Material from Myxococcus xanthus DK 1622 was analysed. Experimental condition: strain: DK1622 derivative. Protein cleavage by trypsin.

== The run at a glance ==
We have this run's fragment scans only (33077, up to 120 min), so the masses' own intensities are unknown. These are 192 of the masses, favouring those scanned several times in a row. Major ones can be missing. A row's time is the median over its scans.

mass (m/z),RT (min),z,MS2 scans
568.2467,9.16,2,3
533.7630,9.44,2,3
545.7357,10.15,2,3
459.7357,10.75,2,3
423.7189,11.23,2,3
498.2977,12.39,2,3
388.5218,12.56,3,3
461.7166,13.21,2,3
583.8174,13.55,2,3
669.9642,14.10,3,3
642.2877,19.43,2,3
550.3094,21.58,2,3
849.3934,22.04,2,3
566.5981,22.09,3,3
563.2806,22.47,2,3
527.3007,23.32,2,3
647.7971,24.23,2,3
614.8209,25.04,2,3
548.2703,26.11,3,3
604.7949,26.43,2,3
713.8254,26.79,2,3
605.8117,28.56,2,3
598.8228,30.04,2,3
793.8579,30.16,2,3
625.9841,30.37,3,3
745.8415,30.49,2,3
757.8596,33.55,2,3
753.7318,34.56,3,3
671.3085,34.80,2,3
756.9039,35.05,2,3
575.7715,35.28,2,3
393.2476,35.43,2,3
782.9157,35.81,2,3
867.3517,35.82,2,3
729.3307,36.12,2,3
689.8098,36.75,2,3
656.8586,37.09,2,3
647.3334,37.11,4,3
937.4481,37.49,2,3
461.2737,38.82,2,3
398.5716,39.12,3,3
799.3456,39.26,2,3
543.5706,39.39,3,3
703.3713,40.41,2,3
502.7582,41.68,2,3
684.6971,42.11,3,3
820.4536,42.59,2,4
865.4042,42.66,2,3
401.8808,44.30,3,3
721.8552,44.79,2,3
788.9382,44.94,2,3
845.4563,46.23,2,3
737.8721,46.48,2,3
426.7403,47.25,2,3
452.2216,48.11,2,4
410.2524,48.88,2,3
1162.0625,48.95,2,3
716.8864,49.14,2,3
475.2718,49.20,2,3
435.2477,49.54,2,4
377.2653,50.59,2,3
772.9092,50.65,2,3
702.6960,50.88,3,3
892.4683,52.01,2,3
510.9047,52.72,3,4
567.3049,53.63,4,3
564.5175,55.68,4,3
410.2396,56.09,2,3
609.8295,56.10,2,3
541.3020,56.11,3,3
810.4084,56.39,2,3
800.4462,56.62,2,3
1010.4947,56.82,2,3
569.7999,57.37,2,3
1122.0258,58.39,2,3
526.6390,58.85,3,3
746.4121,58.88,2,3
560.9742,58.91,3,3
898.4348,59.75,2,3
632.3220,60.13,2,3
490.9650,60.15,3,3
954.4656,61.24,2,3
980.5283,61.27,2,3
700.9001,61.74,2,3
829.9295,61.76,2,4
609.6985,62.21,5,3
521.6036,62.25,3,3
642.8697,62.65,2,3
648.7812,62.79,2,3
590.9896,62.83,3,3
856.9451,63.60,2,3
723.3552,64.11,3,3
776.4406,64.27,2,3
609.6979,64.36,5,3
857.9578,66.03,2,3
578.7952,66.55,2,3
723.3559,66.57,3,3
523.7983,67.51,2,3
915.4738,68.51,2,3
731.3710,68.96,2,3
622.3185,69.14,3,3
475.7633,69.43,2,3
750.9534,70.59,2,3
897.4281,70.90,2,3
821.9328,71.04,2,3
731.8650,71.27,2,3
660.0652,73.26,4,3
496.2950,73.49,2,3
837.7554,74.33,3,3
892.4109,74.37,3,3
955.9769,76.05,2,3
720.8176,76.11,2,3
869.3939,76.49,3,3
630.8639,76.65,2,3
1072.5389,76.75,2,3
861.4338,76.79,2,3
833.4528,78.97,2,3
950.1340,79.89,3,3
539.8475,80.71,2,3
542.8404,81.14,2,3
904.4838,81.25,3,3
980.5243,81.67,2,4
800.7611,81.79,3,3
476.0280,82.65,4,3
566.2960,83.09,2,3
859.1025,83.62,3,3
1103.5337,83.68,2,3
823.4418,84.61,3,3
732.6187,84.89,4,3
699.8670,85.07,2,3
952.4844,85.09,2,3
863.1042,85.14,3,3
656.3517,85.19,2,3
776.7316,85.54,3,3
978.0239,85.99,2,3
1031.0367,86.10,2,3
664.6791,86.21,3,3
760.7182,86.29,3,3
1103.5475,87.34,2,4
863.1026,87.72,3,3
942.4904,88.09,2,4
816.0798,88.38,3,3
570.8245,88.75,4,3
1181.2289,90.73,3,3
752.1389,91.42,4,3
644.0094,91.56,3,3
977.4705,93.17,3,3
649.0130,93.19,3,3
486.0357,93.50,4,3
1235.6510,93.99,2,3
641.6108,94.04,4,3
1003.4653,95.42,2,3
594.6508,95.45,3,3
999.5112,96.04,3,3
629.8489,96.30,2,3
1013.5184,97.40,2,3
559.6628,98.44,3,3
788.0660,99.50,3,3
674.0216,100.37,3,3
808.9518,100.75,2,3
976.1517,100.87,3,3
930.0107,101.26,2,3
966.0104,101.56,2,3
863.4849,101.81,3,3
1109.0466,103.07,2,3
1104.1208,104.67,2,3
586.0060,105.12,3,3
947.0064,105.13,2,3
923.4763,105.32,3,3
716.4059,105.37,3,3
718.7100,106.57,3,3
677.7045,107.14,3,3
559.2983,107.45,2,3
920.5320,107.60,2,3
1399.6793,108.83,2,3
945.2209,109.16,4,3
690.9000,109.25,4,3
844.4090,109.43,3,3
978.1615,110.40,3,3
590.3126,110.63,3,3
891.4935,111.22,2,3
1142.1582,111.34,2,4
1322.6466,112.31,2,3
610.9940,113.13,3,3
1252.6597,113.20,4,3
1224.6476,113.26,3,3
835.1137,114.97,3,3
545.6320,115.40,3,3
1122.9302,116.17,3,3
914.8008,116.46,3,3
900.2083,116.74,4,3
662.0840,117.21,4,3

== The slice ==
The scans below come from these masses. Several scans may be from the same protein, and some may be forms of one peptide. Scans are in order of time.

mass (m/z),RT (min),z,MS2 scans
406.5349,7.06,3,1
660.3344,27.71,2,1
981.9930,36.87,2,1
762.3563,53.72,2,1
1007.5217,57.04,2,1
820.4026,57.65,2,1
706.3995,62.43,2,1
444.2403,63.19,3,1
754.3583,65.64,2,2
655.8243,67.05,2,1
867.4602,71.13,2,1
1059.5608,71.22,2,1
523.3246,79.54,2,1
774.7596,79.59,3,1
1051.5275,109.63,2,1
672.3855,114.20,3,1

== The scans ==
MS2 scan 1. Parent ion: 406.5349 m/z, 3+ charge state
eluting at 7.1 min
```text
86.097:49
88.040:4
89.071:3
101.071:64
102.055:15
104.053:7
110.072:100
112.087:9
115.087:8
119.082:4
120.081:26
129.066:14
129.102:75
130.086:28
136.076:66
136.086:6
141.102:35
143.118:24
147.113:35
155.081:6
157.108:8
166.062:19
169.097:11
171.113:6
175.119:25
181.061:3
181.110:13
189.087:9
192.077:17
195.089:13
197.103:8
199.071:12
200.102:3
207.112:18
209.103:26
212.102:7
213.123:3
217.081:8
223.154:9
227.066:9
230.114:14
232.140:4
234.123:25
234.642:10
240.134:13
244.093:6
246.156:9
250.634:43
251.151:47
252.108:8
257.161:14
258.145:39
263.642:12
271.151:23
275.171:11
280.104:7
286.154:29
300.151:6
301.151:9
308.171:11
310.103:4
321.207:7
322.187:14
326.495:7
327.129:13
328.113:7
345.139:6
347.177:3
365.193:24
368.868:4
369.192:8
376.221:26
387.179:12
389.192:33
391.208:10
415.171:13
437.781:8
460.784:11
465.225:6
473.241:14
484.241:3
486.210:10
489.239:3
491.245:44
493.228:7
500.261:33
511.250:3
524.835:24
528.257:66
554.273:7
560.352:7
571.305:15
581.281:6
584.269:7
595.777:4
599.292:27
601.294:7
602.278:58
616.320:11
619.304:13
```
Best hit: LHGGYAQDTQK (confidence 0.99)
Fragment assignments:
110.072: imm H
129.102: y1-18
136.076: imm Y
528.257: b5
101.071: imm Q
602.278: y5-17
86.097: imm L/I
251.151: b2
491.245: y4
258.145: y2-17
147.113: y1
500.261: a5
130.086: y1-17
599.292: b6
376.221: y3
365.193: b4
257.161: y2-18
230.114: internal-TQ
619.304: y5
327.129: internal-QDT-18
195.089: internal-HG
415.171: internal-HGGY
199.071: internal-DT-18
275.171: y2
308.171: b3
223.154: a2
301.151: y5-18^2
189.087: internal-DT-28
252.108: internal-HGG
217.081: internal-DT
601.294: y5-18
212.102: internal-TQ-18
345.139: internal-QDT
244.093: internal-QD
581.281: b6-18
300.151: b6^2
88.040: imm D
200.102: internal-AQ

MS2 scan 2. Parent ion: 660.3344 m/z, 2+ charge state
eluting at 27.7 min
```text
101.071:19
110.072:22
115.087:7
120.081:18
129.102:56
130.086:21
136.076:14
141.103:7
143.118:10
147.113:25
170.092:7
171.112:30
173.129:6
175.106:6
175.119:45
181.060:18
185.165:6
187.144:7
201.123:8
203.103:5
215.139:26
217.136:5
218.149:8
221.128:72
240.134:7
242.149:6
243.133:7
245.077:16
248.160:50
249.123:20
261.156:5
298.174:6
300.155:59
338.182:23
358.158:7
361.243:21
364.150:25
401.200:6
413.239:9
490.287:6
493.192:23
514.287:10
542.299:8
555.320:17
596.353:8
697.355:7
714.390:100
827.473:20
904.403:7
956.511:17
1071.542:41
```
Best hit: TFDELPENAKR (confidence 0.99)
Fragment assignments:
714.390: y6
221.128: a2
175.119: y1
1071.542: y9
364.150: b3
493.192: b4
249.123: b2
827.473: y7
120.081: imm F
956.511: y8
358.158: internal-DEL

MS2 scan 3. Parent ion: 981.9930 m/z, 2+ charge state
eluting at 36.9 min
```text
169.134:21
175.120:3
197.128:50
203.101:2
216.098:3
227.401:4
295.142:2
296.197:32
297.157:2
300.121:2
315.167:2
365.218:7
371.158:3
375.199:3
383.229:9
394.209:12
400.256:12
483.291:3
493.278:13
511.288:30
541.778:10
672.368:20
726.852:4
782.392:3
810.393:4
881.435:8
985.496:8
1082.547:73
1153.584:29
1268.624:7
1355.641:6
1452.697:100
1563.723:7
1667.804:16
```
Best hit: PVVSQPSDAPPSEPTVAER (confidence 0.99)
Fragment assignments:
1452.697: y14
1082.547: y10
197.128: b2
296.197: b3
511.288: b5
1153.584: y11
169.134: a2
672.368: y6
493.278: b5-18
541.778: y10^2
383.229: b4
985.496: y9
881.435: b9
1563.723: y15-17
365.218: b4-18
1355.641: y13
810.393: b8
726.852: y14^2
216.098: internal-SQ
375.199: y3
175.120: y1
483.291: a5
371.158: internal-PSDA
315.167: internal-VSQ
297.157: internal-VSQ-18
300.121: internal-PSD

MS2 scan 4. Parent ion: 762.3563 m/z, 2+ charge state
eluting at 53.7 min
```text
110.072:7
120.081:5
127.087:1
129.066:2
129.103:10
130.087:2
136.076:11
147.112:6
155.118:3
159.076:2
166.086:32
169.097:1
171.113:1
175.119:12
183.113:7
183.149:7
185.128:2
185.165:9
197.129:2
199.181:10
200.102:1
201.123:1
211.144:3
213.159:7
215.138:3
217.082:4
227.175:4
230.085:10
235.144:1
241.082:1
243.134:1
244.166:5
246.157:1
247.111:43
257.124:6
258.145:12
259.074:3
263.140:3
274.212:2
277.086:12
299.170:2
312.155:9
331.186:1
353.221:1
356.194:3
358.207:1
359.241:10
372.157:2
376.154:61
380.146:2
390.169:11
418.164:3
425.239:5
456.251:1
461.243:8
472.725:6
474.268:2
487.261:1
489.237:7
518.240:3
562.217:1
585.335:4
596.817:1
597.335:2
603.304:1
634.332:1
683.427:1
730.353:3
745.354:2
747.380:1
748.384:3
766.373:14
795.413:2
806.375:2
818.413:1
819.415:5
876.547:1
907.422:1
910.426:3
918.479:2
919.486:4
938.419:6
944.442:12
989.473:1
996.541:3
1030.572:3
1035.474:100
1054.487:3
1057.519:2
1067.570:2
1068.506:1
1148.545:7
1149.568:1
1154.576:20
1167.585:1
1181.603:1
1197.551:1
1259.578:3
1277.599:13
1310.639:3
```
Best hit: VM(+15.99)ELPGDYEDLAR (confidence 0.99)
Fragment assignments:
1035.474: y9
376.154: b3
247.111: b2
766.373: y6
1277.599: y11
175.119: y1
277.086: internal-M(+15.99)E
390.169: internal-M(+15.99)EL
136.076: imm Y
359.241: y3
312.155: b3-64
461.243: a4
183.149: internal-LP-28
489.237: b4
183.113: b2-64
938.419: y8
425.239: b4-64
211.144: internal-LP
730.353: parent-64^2
518.240: y9^2
215.138: internal-EL-28
259.074: internal-M(+15.99)E-18
372.157: internal-M(+15.99)EL-18
474.268: y4
185.128: internal-LA
246.157: y2
603.304: y5
243.134: internal-EL
562.217: internal-PGDYE
Further peaks fit a co-eluting peptide: GAQVLFTPDGQAYR, charge 2, m/z 761.88; its peaks: b2 129.066, b3 257.124, b4 356.194, y7 806.375, y8 907.422, y10 1167.585

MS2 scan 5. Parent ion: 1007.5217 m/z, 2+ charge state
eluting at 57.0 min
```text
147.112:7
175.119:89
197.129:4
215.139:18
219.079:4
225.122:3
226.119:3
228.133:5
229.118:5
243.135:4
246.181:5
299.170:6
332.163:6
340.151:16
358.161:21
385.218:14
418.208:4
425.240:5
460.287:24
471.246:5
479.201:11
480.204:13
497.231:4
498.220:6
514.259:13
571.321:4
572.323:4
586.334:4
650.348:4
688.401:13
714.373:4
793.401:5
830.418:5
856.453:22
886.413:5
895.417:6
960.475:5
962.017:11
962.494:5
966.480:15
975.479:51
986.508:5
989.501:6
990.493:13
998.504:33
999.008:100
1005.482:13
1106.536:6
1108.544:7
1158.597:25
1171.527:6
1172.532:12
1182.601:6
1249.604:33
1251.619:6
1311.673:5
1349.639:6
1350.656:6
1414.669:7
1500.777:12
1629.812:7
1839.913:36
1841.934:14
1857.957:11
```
Best hit: RVEEVSGVPVVC(+57.02)VSVGADR (confidence 0.90)
Fragment assignments:
999.008: parent-17^2
175.119: y1
1839.913: b18
998.504: parent-18^2
1158.597: y11
856.453: b8
358.161: internal-VEE
340.151: internal-VEE-18
385.218: b3
514.259: b4
1500.777: y15
1857.957: y18
1629.812: y16
1311.673: b12
229.118: internal-VE
197.129: internal-VP
497.231: b4-17
418.208: y4
Further peaks fit a co-eluting peptide: INAYSNTPFPDTSTELSR, charge 2, m/z 1006.98; its peaks: b2 228.133, b3 299.170, y7 793.401, y9 1005.482, y11 1249.604, y12 1350.656

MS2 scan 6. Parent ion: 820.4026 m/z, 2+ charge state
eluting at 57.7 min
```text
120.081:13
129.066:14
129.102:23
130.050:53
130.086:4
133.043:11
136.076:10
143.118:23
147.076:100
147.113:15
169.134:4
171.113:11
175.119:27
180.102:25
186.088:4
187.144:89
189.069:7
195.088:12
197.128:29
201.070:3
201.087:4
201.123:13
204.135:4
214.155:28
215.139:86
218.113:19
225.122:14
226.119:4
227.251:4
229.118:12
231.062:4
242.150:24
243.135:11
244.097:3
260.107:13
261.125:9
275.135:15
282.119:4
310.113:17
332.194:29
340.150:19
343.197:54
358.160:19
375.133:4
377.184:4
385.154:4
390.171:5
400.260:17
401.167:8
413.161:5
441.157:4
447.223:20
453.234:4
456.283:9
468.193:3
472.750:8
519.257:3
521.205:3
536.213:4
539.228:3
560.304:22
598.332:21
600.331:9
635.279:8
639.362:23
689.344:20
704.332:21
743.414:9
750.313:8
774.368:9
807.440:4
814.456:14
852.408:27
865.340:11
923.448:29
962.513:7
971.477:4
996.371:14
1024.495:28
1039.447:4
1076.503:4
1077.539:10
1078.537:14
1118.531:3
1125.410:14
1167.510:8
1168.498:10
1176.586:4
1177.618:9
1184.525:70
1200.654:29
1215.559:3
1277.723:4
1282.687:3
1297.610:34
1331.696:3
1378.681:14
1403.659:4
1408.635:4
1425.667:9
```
Best hit: TLQIC(+57.02)TAYELDGQK (confidence 0.99)
Fragment assignments:
187.144: a2
215.139: b2
1184.525: y10
343.197: b3
1297.610: y11
332.194: y3
923.448: y8
197.128: b2-18
214.155: internal-LQ-28
1024.495: y9
852.408: y7
242.150: internal-LQ
129.102: y1-18
560.304: y5
704.332: y12-18^2
447.223: y4
689.344: y6
340.150: internal-ELD-18
358.160: internal-ELD
147.113: y1
225.122: internal-EL-18
201.123: internal-LD-28
229.118: internal-LD
243.135: internal-EL
133.043: imm C(cam)
136.076: imm Y
1425.667: y12
456.283: b4
1167.510: y10-17
1408.635: y12-17
130.086: y1-17
186.088: internal-GQ

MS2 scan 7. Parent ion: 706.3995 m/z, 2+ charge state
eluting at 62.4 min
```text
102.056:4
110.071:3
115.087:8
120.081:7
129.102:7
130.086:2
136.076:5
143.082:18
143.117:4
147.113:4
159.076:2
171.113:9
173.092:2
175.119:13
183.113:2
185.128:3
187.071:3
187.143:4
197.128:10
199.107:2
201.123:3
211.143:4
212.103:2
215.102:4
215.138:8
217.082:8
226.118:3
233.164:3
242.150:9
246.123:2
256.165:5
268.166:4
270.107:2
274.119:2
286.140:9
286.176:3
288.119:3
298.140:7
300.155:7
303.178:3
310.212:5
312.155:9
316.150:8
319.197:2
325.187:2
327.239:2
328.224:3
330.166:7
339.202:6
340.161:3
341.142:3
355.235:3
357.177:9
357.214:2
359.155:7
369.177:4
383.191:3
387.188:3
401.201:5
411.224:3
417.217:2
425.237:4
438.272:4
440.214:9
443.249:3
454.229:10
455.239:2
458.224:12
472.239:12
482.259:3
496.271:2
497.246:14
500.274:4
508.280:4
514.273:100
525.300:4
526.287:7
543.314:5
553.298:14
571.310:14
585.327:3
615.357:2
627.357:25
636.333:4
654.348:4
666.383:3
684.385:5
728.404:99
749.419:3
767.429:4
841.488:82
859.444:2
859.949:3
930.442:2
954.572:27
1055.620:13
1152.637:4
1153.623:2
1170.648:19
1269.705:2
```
Best hit: AAVDTLITIPNQR (confidence 0.99)
Fragment assignments:
514.273: y4
728.404: y6
841.488: y7
954.572: y8
627.357: y5
1170.648: y10
143.082: b2
497.246: y4-17
571.310: b6
553.298: b6-18
1055.620: y9
175.119: y1
458.224: b5
197.128: internal-TL-18
171.113: internal-AV
357.177: b4
440.214: b5-18
312.155: internal-DTL-18
242.150: b3
286.140: internal-AVD
217.082: internal-DT
115.087: a2
215.138: internal-TL
316.150: internal-VDT
298.140: internal-VDT-18
330.166: internal-DTL
543.314: a6
684.385: b7
310.212: internal-TLI-18
215.102: internal-VD
767.429: b8-18
143.117: internal-AV-28
211.143: internal-IP
187.143: internal-TL-28
1152.637: y10-18
340.161: internal-PNQ
303.178: y2
328.224: internal-TLI
443.249: internal-DTLI
387.188: internal-AVDT
666.383: b7-18
1153.623: y10-17
1269.705: y11
417.217: y3
212.103: internal-PN
325.187: internal-IPN

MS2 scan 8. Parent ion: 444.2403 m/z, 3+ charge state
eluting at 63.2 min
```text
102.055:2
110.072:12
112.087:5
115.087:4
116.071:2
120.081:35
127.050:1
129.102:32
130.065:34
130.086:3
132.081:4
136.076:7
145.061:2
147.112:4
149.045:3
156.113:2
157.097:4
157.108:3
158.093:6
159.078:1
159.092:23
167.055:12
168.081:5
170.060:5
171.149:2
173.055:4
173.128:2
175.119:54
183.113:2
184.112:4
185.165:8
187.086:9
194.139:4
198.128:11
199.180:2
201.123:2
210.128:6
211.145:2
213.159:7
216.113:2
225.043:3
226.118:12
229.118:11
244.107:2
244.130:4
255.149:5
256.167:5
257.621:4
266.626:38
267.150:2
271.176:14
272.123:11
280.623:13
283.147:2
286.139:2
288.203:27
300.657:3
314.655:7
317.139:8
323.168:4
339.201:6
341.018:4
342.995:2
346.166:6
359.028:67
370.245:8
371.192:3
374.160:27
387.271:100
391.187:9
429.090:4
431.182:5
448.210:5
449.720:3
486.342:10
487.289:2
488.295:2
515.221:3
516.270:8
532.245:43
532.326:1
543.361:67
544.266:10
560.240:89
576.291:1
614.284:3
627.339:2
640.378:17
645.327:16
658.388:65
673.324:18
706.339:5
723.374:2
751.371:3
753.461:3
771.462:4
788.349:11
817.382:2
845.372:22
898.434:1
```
Best hit: RC(+57.02)GWLDGVVLR (confidence 0.99)
Fragment assignments:
387.271: y3
560.240: b4
543.361: y5
658.388: y6
175.119: y1
532.245: a4
129.102: internal-GV-28
374.160: b3
288.203: y2
159.092: imm W
845.372: b7
673.324: b5
640.378: y6-18
645.327: a5
271.176: y2-17
280.623: b4^2
788.349: b6
229.118: internal-LD
272.123: internal-DGV
486.342: y4
370.245: y3-17
317.139: b2
185.165: internal-VL-28
213.159: internal-VL
346.166: a3
158.093: y1-17
112.087: imm R-17
256.167: internal-GVV
157.097: internal-GV
173.055: internal-DG
194.139: y3^2
157.108: y1-18
753.461: y7-18
371.192: internal-DGVV
201.123: internal-LD-28
244.107: internal-GW
145.061: internal-DG-28
817.382: a7
216.113: internal-GW-28
286.139: internal-LDG

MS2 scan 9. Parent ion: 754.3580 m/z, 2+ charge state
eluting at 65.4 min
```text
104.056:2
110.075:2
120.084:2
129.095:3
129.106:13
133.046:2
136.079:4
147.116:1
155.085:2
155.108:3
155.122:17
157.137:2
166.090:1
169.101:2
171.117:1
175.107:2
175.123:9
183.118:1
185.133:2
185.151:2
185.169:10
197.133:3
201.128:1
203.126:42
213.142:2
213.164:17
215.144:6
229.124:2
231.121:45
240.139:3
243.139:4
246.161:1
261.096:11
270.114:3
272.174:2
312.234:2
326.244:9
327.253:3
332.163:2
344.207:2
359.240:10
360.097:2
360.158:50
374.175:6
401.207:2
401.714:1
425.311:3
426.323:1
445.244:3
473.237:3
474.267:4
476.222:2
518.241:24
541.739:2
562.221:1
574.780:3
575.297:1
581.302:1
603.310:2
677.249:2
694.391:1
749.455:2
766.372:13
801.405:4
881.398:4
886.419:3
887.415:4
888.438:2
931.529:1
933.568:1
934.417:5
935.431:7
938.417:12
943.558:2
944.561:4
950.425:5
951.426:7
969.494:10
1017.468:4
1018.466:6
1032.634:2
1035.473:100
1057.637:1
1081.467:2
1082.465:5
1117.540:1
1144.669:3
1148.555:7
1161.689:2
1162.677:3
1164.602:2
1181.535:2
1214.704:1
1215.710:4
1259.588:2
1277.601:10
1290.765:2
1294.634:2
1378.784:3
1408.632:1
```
Against scan 4, this peptide measures about 16.00 Da lighter. The peaks in common include that scan's y3, y4, y5, y6, y8, y9, y9^2 and y11. Moved by the same mass: scan 4's b3 to 360.158, b4 to 473.237.
Best hit: VMELPGDYEDLAR (confidence 0.99)
Fragment assignments:
1035.473: y9
360.158: b3
518.241: y9^2
766.372: y6
938.417: y8
359.240: y3
1277.601: y11
1148.555: y10
374.175: internal-MEL
1017.468: y9-18
881.398: y7
474.267: y4
574.780: y10^2
473.237: b4
445.244: a4
332.163: a3
1259.588: y11-18
603.310: y5
1408.632: y12

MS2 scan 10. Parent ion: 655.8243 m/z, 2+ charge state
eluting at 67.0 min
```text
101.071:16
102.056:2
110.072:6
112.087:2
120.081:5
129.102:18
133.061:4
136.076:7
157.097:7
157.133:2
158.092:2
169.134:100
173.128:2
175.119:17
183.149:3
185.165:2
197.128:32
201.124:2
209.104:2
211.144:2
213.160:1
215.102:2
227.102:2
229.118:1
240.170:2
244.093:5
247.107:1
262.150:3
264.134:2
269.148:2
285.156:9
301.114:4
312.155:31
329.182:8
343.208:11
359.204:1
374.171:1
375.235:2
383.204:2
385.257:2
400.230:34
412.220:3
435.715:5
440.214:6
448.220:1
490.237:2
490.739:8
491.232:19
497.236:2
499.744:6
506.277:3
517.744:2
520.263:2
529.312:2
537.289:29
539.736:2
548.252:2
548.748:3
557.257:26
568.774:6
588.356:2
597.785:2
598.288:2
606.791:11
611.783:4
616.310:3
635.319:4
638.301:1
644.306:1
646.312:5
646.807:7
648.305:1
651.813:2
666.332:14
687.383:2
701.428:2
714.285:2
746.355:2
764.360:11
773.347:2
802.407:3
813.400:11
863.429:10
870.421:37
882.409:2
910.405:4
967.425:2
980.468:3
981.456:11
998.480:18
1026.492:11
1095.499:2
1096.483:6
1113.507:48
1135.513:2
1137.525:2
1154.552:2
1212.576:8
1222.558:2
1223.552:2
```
Best hit: GVQYVEEMLSR (confidence 0.99)
Fragment assignments:
129.102: a2
175.119: y1
101.071: imm Q
764.360: y6
1026.492: y8
863.429: y7
285.156: b3
157.097: b2
136.076: imm Y
568.774: y9-18^2
635.319: y5
506.277: y4
262.150: y2
1154.552: y9
102.056: imm E
375.235: y3
1137.525: y9-17
158.092: y1-17
746.355: y6-18
112.087: imm R-17
448.220: b4
374.171: y6-17^2

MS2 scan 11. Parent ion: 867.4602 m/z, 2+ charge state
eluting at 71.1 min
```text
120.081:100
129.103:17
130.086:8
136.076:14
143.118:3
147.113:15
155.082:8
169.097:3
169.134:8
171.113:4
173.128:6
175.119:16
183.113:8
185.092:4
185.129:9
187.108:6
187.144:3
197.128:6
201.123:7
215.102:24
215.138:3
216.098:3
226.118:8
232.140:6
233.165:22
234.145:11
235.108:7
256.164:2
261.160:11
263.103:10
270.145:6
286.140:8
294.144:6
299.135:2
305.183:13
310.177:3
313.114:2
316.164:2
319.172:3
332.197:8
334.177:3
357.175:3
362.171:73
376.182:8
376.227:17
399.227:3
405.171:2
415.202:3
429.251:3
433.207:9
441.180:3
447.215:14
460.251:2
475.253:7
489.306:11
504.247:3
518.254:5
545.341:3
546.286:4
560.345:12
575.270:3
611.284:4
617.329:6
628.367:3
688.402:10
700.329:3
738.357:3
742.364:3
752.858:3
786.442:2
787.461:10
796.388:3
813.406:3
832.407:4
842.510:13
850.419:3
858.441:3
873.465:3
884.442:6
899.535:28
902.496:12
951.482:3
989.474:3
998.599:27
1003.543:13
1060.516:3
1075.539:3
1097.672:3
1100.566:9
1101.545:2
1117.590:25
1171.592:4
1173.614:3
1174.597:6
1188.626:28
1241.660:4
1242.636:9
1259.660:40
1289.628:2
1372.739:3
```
Best hit: VDFIAANTDVQALAASK (confidence 0.99)
Fragment assignments:
120.081: imm F
362.171: b3
1259.660: y13
1188.626: y12
1117.590: y11
215.102: b2
233.165: internal-FI-28
129.103: y1-18
147.113: y1
305.183: y3
1003.543: y10
560.345: y6
902.496: y9
261.160: internal-FI
234.145: y2
489.306: y5
688.402: y7
263.103: internal-DF
787.461: y8
1242.636: y13-17
1100.566: y11-17
185.129: internal-IA
332.197: internal-FIA
130.086: y1-17
475.253: b4
235.108: internal-DF-28
617.329: b6
1174.597: b11
187.108: a2
1241.660: y13-18
832.407: b8
1171.592: y12-17
546.286: b5
334.177: a3
216.098: internal-NT
1372.739: y14
858.441: parent-18^2
256.164: internal-IAA

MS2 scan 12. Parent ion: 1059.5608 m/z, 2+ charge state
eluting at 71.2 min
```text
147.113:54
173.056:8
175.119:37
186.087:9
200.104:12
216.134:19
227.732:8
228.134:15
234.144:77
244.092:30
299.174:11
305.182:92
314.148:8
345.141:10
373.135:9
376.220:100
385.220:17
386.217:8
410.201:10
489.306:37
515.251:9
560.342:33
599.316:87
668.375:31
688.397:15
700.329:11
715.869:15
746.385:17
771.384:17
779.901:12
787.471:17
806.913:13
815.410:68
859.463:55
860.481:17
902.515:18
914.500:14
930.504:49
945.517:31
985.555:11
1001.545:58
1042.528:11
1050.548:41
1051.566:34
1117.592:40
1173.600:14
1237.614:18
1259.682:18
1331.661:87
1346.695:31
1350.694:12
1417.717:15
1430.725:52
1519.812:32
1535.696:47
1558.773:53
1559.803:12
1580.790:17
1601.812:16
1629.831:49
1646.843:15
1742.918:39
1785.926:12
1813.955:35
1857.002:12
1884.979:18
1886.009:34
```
Compared with scan 11, this peptide measures about 384.20 Da heavier. Recurring here: scan 11's y2, y3, y5, y6, y7, y8, y11 and y13. Shifted by that mass: scan 11's b2 to 599.316 (b5 here), b3 to 746.385 (b6 here), b4 to 859.463 (b7 here), b5 to 930.504 (b8 here), b6 to 1001.545 (b9 here).
Best hit: LDRVDFIAANTDVQALAASK (confidence 0.99)
Fragment assignments:
376.220: y4
305.182: y3
599.316: b5
1331.661: b12
234.144: y2
815.410: b15^2
1001.545: b9
859.463: b7
147.113: y1
1558.773: b14
1430.725: b13
930.504: b8
1629.831: b15
1050.548: parent-18^2
1117.592: y11
1742.918: b16
489.306: y5
1813.955: b17
560.342: y6
1519.812: y15
945.517: y18^2
216.134: y2-18
1259.682: y13
1884.979: b18
902.515: a8
787.471: y8
746.385: b6
771.384: b14-17^2
385.220: b3
715.869: b13^2
228.134: internal-VQ
688.397: y7
806.913: b15-17^2
200.104: internal-QA
1857.002: a18
779.901: b14^2
299.174: internal-VQA
186.087: internal-AN

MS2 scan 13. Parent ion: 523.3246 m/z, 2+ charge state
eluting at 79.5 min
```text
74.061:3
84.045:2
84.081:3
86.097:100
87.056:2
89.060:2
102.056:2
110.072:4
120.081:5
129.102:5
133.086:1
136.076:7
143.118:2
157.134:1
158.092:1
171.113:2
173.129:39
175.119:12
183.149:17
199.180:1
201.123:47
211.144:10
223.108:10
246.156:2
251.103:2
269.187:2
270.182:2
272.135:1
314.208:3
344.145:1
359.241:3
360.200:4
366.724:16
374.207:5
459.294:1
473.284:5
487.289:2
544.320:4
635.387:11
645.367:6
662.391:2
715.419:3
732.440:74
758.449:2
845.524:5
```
Best hit: SLIPLYLAR (confidence 0.99)
Fragment assignments:
86.097: imm L/I
732.440: y6
201.123: b2
173.129: a2
183.149: internal-IP-28
366.724: y6^2
175.119: y1
635.387: y5
211.144: internal-IP
136.076: imm Y
374.207: internal-PLY
845.524: y7
715.419: y6-17
359.241: y3
314.208: b3
246.156: y2
487.289: internal-IPLY
158.092: y1-17
Further peaks fit a co-eluting peptide: SYDDVEVLTALANR, charge 3, m/z 522.60; its peaks: b2 251.103, y3 360.200, y4 473.284, y5 544.320, y6 645.367, y7 758.449

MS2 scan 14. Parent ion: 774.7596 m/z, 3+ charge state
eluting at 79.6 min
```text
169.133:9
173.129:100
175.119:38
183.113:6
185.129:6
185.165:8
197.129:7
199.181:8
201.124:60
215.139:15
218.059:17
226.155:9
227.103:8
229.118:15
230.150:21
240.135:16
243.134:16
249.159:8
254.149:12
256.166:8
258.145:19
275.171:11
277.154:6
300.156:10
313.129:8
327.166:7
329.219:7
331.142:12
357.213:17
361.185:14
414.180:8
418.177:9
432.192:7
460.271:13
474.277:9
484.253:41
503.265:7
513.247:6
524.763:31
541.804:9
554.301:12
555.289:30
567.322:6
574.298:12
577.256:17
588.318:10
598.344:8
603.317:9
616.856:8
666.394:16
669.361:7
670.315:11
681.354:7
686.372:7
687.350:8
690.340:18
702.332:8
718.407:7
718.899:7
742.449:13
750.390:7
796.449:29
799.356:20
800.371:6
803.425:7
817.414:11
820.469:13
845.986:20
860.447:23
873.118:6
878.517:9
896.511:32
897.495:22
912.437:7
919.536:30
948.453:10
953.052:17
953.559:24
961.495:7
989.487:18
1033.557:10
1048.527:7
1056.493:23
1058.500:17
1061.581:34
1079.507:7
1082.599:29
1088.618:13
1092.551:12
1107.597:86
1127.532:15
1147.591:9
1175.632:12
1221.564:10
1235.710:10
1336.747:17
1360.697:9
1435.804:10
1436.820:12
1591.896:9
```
Best hit: SLGC(+57.02)LTVGVVTKPFLFEGNKR (confidence 0.99)
Fragment assignments:
173.129: a2
1107.597: y9
201.124: b2
175.119: y1
1061.581: y19^2
896.511: y16^2
796.449: y14^2
953.559: y17^2 isotope
230.150: a3
845.986: y15^2
258.145: b3
1336.747: y11
357.213: internal-TVGV
953.052: y17^2
240.135: b3-18
554.301: y9^2
331.142: internal-LGC(+57.02)
1435.804: y12
418.177: b4
603.317: y5
474.277: y4
1591.896: y14
256.166: internal-VGV
750.390: y6
329.219: internal-VTK
432.192: internal-GC(+57.02)LT
718.407: y12^2
513.247: b5-18
183.113: b2-18
Further peaks fit a co-eluting peptide: RPALEVPGVYLAGSLEDAPPDR, charge 3, m/z 774.74; its peaks: y4 484.253, y5 555.289, b5 567.322, b6 666.394, y6 670.315, y7 799.356, b8 820.469, y8 912.437, b9 919.536, y10 1056.493, b10 1082.599, y11 1127.532

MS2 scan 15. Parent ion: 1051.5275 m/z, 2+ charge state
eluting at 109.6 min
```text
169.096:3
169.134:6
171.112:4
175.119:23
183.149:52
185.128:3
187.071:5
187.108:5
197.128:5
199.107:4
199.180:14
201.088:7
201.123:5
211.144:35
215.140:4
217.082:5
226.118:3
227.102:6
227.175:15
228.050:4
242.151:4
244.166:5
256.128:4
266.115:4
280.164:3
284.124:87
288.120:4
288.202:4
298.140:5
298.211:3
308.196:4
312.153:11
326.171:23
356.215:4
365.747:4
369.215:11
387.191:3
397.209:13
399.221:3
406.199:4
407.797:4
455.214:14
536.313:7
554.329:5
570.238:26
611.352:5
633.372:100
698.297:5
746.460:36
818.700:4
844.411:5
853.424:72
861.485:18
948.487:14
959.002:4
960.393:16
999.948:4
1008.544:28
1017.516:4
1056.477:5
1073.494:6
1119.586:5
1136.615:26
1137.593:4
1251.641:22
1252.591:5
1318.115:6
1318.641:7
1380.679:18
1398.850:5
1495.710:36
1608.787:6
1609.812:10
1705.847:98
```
Best hit: DAPLPLDEDQFDIPTFLR (confidence 0.99)
Fragment assignments:
633.372: y5
1705.847: y14
284.124: b3
853.424: y14^2
183.149: internal-PL-28
1495.710: y12
746.460: y6
211.144: internal-PL
1008.544: y8
570.238: internal-PLDED
1136.615: y9
326.171: internal-PLD
175.119: y1
1251.641: y10
1380.679: y11
861.485: y7
455.214: internal-PLDE
397.209: b4
369.215: a4
536.313: y4
1608.787: y13
698.297: internal-PLDEDQ
187.071: b2
1119.586: y9-17
844.411: y14-18^2
288.202: y2
256.128: a3
171.112: internal-PT-28
199.107: internal-PT
308.196: internal-PLP
266.115: b3-18
169.096: internal-AP

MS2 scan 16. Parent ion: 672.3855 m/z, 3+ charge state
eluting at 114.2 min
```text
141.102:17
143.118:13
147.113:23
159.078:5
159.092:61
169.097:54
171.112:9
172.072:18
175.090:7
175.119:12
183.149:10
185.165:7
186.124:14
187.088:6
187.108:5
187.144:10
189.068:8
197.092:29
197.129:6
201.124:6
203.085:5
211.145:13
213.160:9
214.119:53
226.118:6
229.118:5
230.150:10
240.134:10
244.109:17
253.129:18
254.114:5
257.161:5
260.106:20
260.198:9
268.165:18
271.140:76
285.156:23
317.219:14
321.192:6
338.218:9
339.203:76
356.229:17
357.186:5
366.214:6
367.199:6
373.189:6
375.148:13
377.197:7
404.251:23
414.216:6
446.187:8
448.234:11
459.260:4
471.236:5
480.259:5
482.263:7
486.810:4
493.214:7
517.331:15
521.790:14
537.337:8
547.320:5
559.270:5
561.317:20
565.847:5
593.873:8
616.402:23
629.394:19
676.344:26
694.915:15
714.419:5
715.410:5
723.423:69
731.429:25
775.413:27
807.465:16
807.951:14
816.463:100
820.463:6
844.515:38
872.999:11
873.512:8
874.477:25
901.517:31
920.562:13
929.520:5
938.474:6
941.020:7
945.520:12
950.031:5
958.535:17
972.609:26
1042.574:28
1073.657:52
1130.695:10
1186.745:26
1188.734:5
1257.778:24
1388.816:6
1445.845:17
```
Best hit: VNGLWGMALTKLDVLSGLK (confidence 0.99)
Fragment assignments:
816.463: y15^2
271.140: b3
723.423: y14^2
159.092: imm W
214.119: b2
1073.657: y10
844.515: y8
901.517: y17^2
197.092: b2-17
1186.745: y11
972.609: y9
731.429: y7
1257.778: y12
616.402: y6
285.156: internal-NGL
147.113: y1
404.251: y4
260.106: internal-GMA
629.394: y12^2
253.129: b3-18
172.072: internal-NG
244.109: internal-WG
958.535: y18^2
1445.845: y14
807.465: y15-18^2
517.331: y5
694.915: y13^2
186.124: a2
807.951: y15-17^2
317.219: y3
143.118: internal-GL-28
375.148: internal-WGM
872.999: y16^2
230.150: internal-TK
260.198: y2
171.112: internal-GL
446.187: internal-WGMA
189.068: internal-GM
537.337: y10^2
593.873: y11^2
175.090: internal-MA-28
414.216: internal-GLWG
201.124: internal-LS
373.189: internal-GMAL
367.199: b4-17
1388.816: y13
203.085: internal-MA
471.236: internal-NGLW
254.114: b3-17
714.419: y14-18^2
950.031: y18-17^2
229.118: internal-LD
486.810: y9^2
Further peaks fit a co-eluting peptide: VLLQDFTGVPAVVDLAAMR, charge 3, m/z 672.37; its peaks: y1 175.119, b2 213.160, y3 377.197, y4 448.234, y5 561.317, y6 676.344, y7 775.413, y8 874.477, y9 945.520, y10 1042.574

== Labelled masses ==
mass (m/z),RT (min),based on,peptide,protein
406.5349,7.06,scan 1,LHGGYAQDTQK,Uncharacterized protein (Q1D088)
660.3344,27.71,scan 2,TFDELPENAKR,purA
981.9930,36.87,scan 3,PVVSQPSDAPPSEPTVAER,Uncharacterized protein (Q1D088)
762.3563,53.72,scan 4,VM(+15.99)ELPGDYEDLAR,purA
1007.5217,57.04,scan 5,RVEEVSGVPVVC(+57.02)VSVGADR,purA
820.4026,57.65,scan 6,TLQIC(+57.02)TAYELDGQK,purA
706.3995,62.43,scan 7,AAVDTLITIPNQR,ftsZ
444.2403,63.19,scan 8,RC(+57.02)GWLDGVVLR,purA
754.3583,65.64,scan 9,VMELPGDYEDLAR,purA
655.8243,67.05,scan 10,GVQYVEEMLSR,Uncharacterized protein (Q1D088)
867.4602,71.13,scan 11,VDFIAANTDVQALAASK,ftsZ
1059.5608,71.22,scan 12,LDRVDFIAANTDVQALAASK,ftsZ
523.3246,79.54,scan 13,SLIPLYLAR,Uncharacterized protein (Q1D088)
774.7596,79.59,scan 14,SLGC(+57.02)LTVGVVTKPFLFEGNKR,ftsZ
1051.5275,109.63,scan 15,DAPLPLDEDQFDIPTFLR,ftsZ
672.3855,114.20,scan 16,VNGLWGMALTKLDVLSGLK,purA

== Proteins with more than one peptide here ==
- Scans 1, 3, 10 and 13: 4 peptides of Uncharacterized protein (MXAN_5798, Q1D088). These scans cover residues 168-186, 303-311, 346-356 and 364-374 of its 382 residues.
- Scans 2, 4, 5, 6, 8, 9 and 16: 6 peptides of Adenylosuccinate synthetase (purA, Q1D936). These scans cover residues 312-322, 327-372, 392-402 and 406-424 of its 436 residues.
- Scans 7, 11, 12, 14 and 15: 5 peptides of Cell division protein FtsZ (ftsZ, Q1D0T7). These scans cover residues 34-53, 122-142, 155-167 and 380-397 of its 405 residues.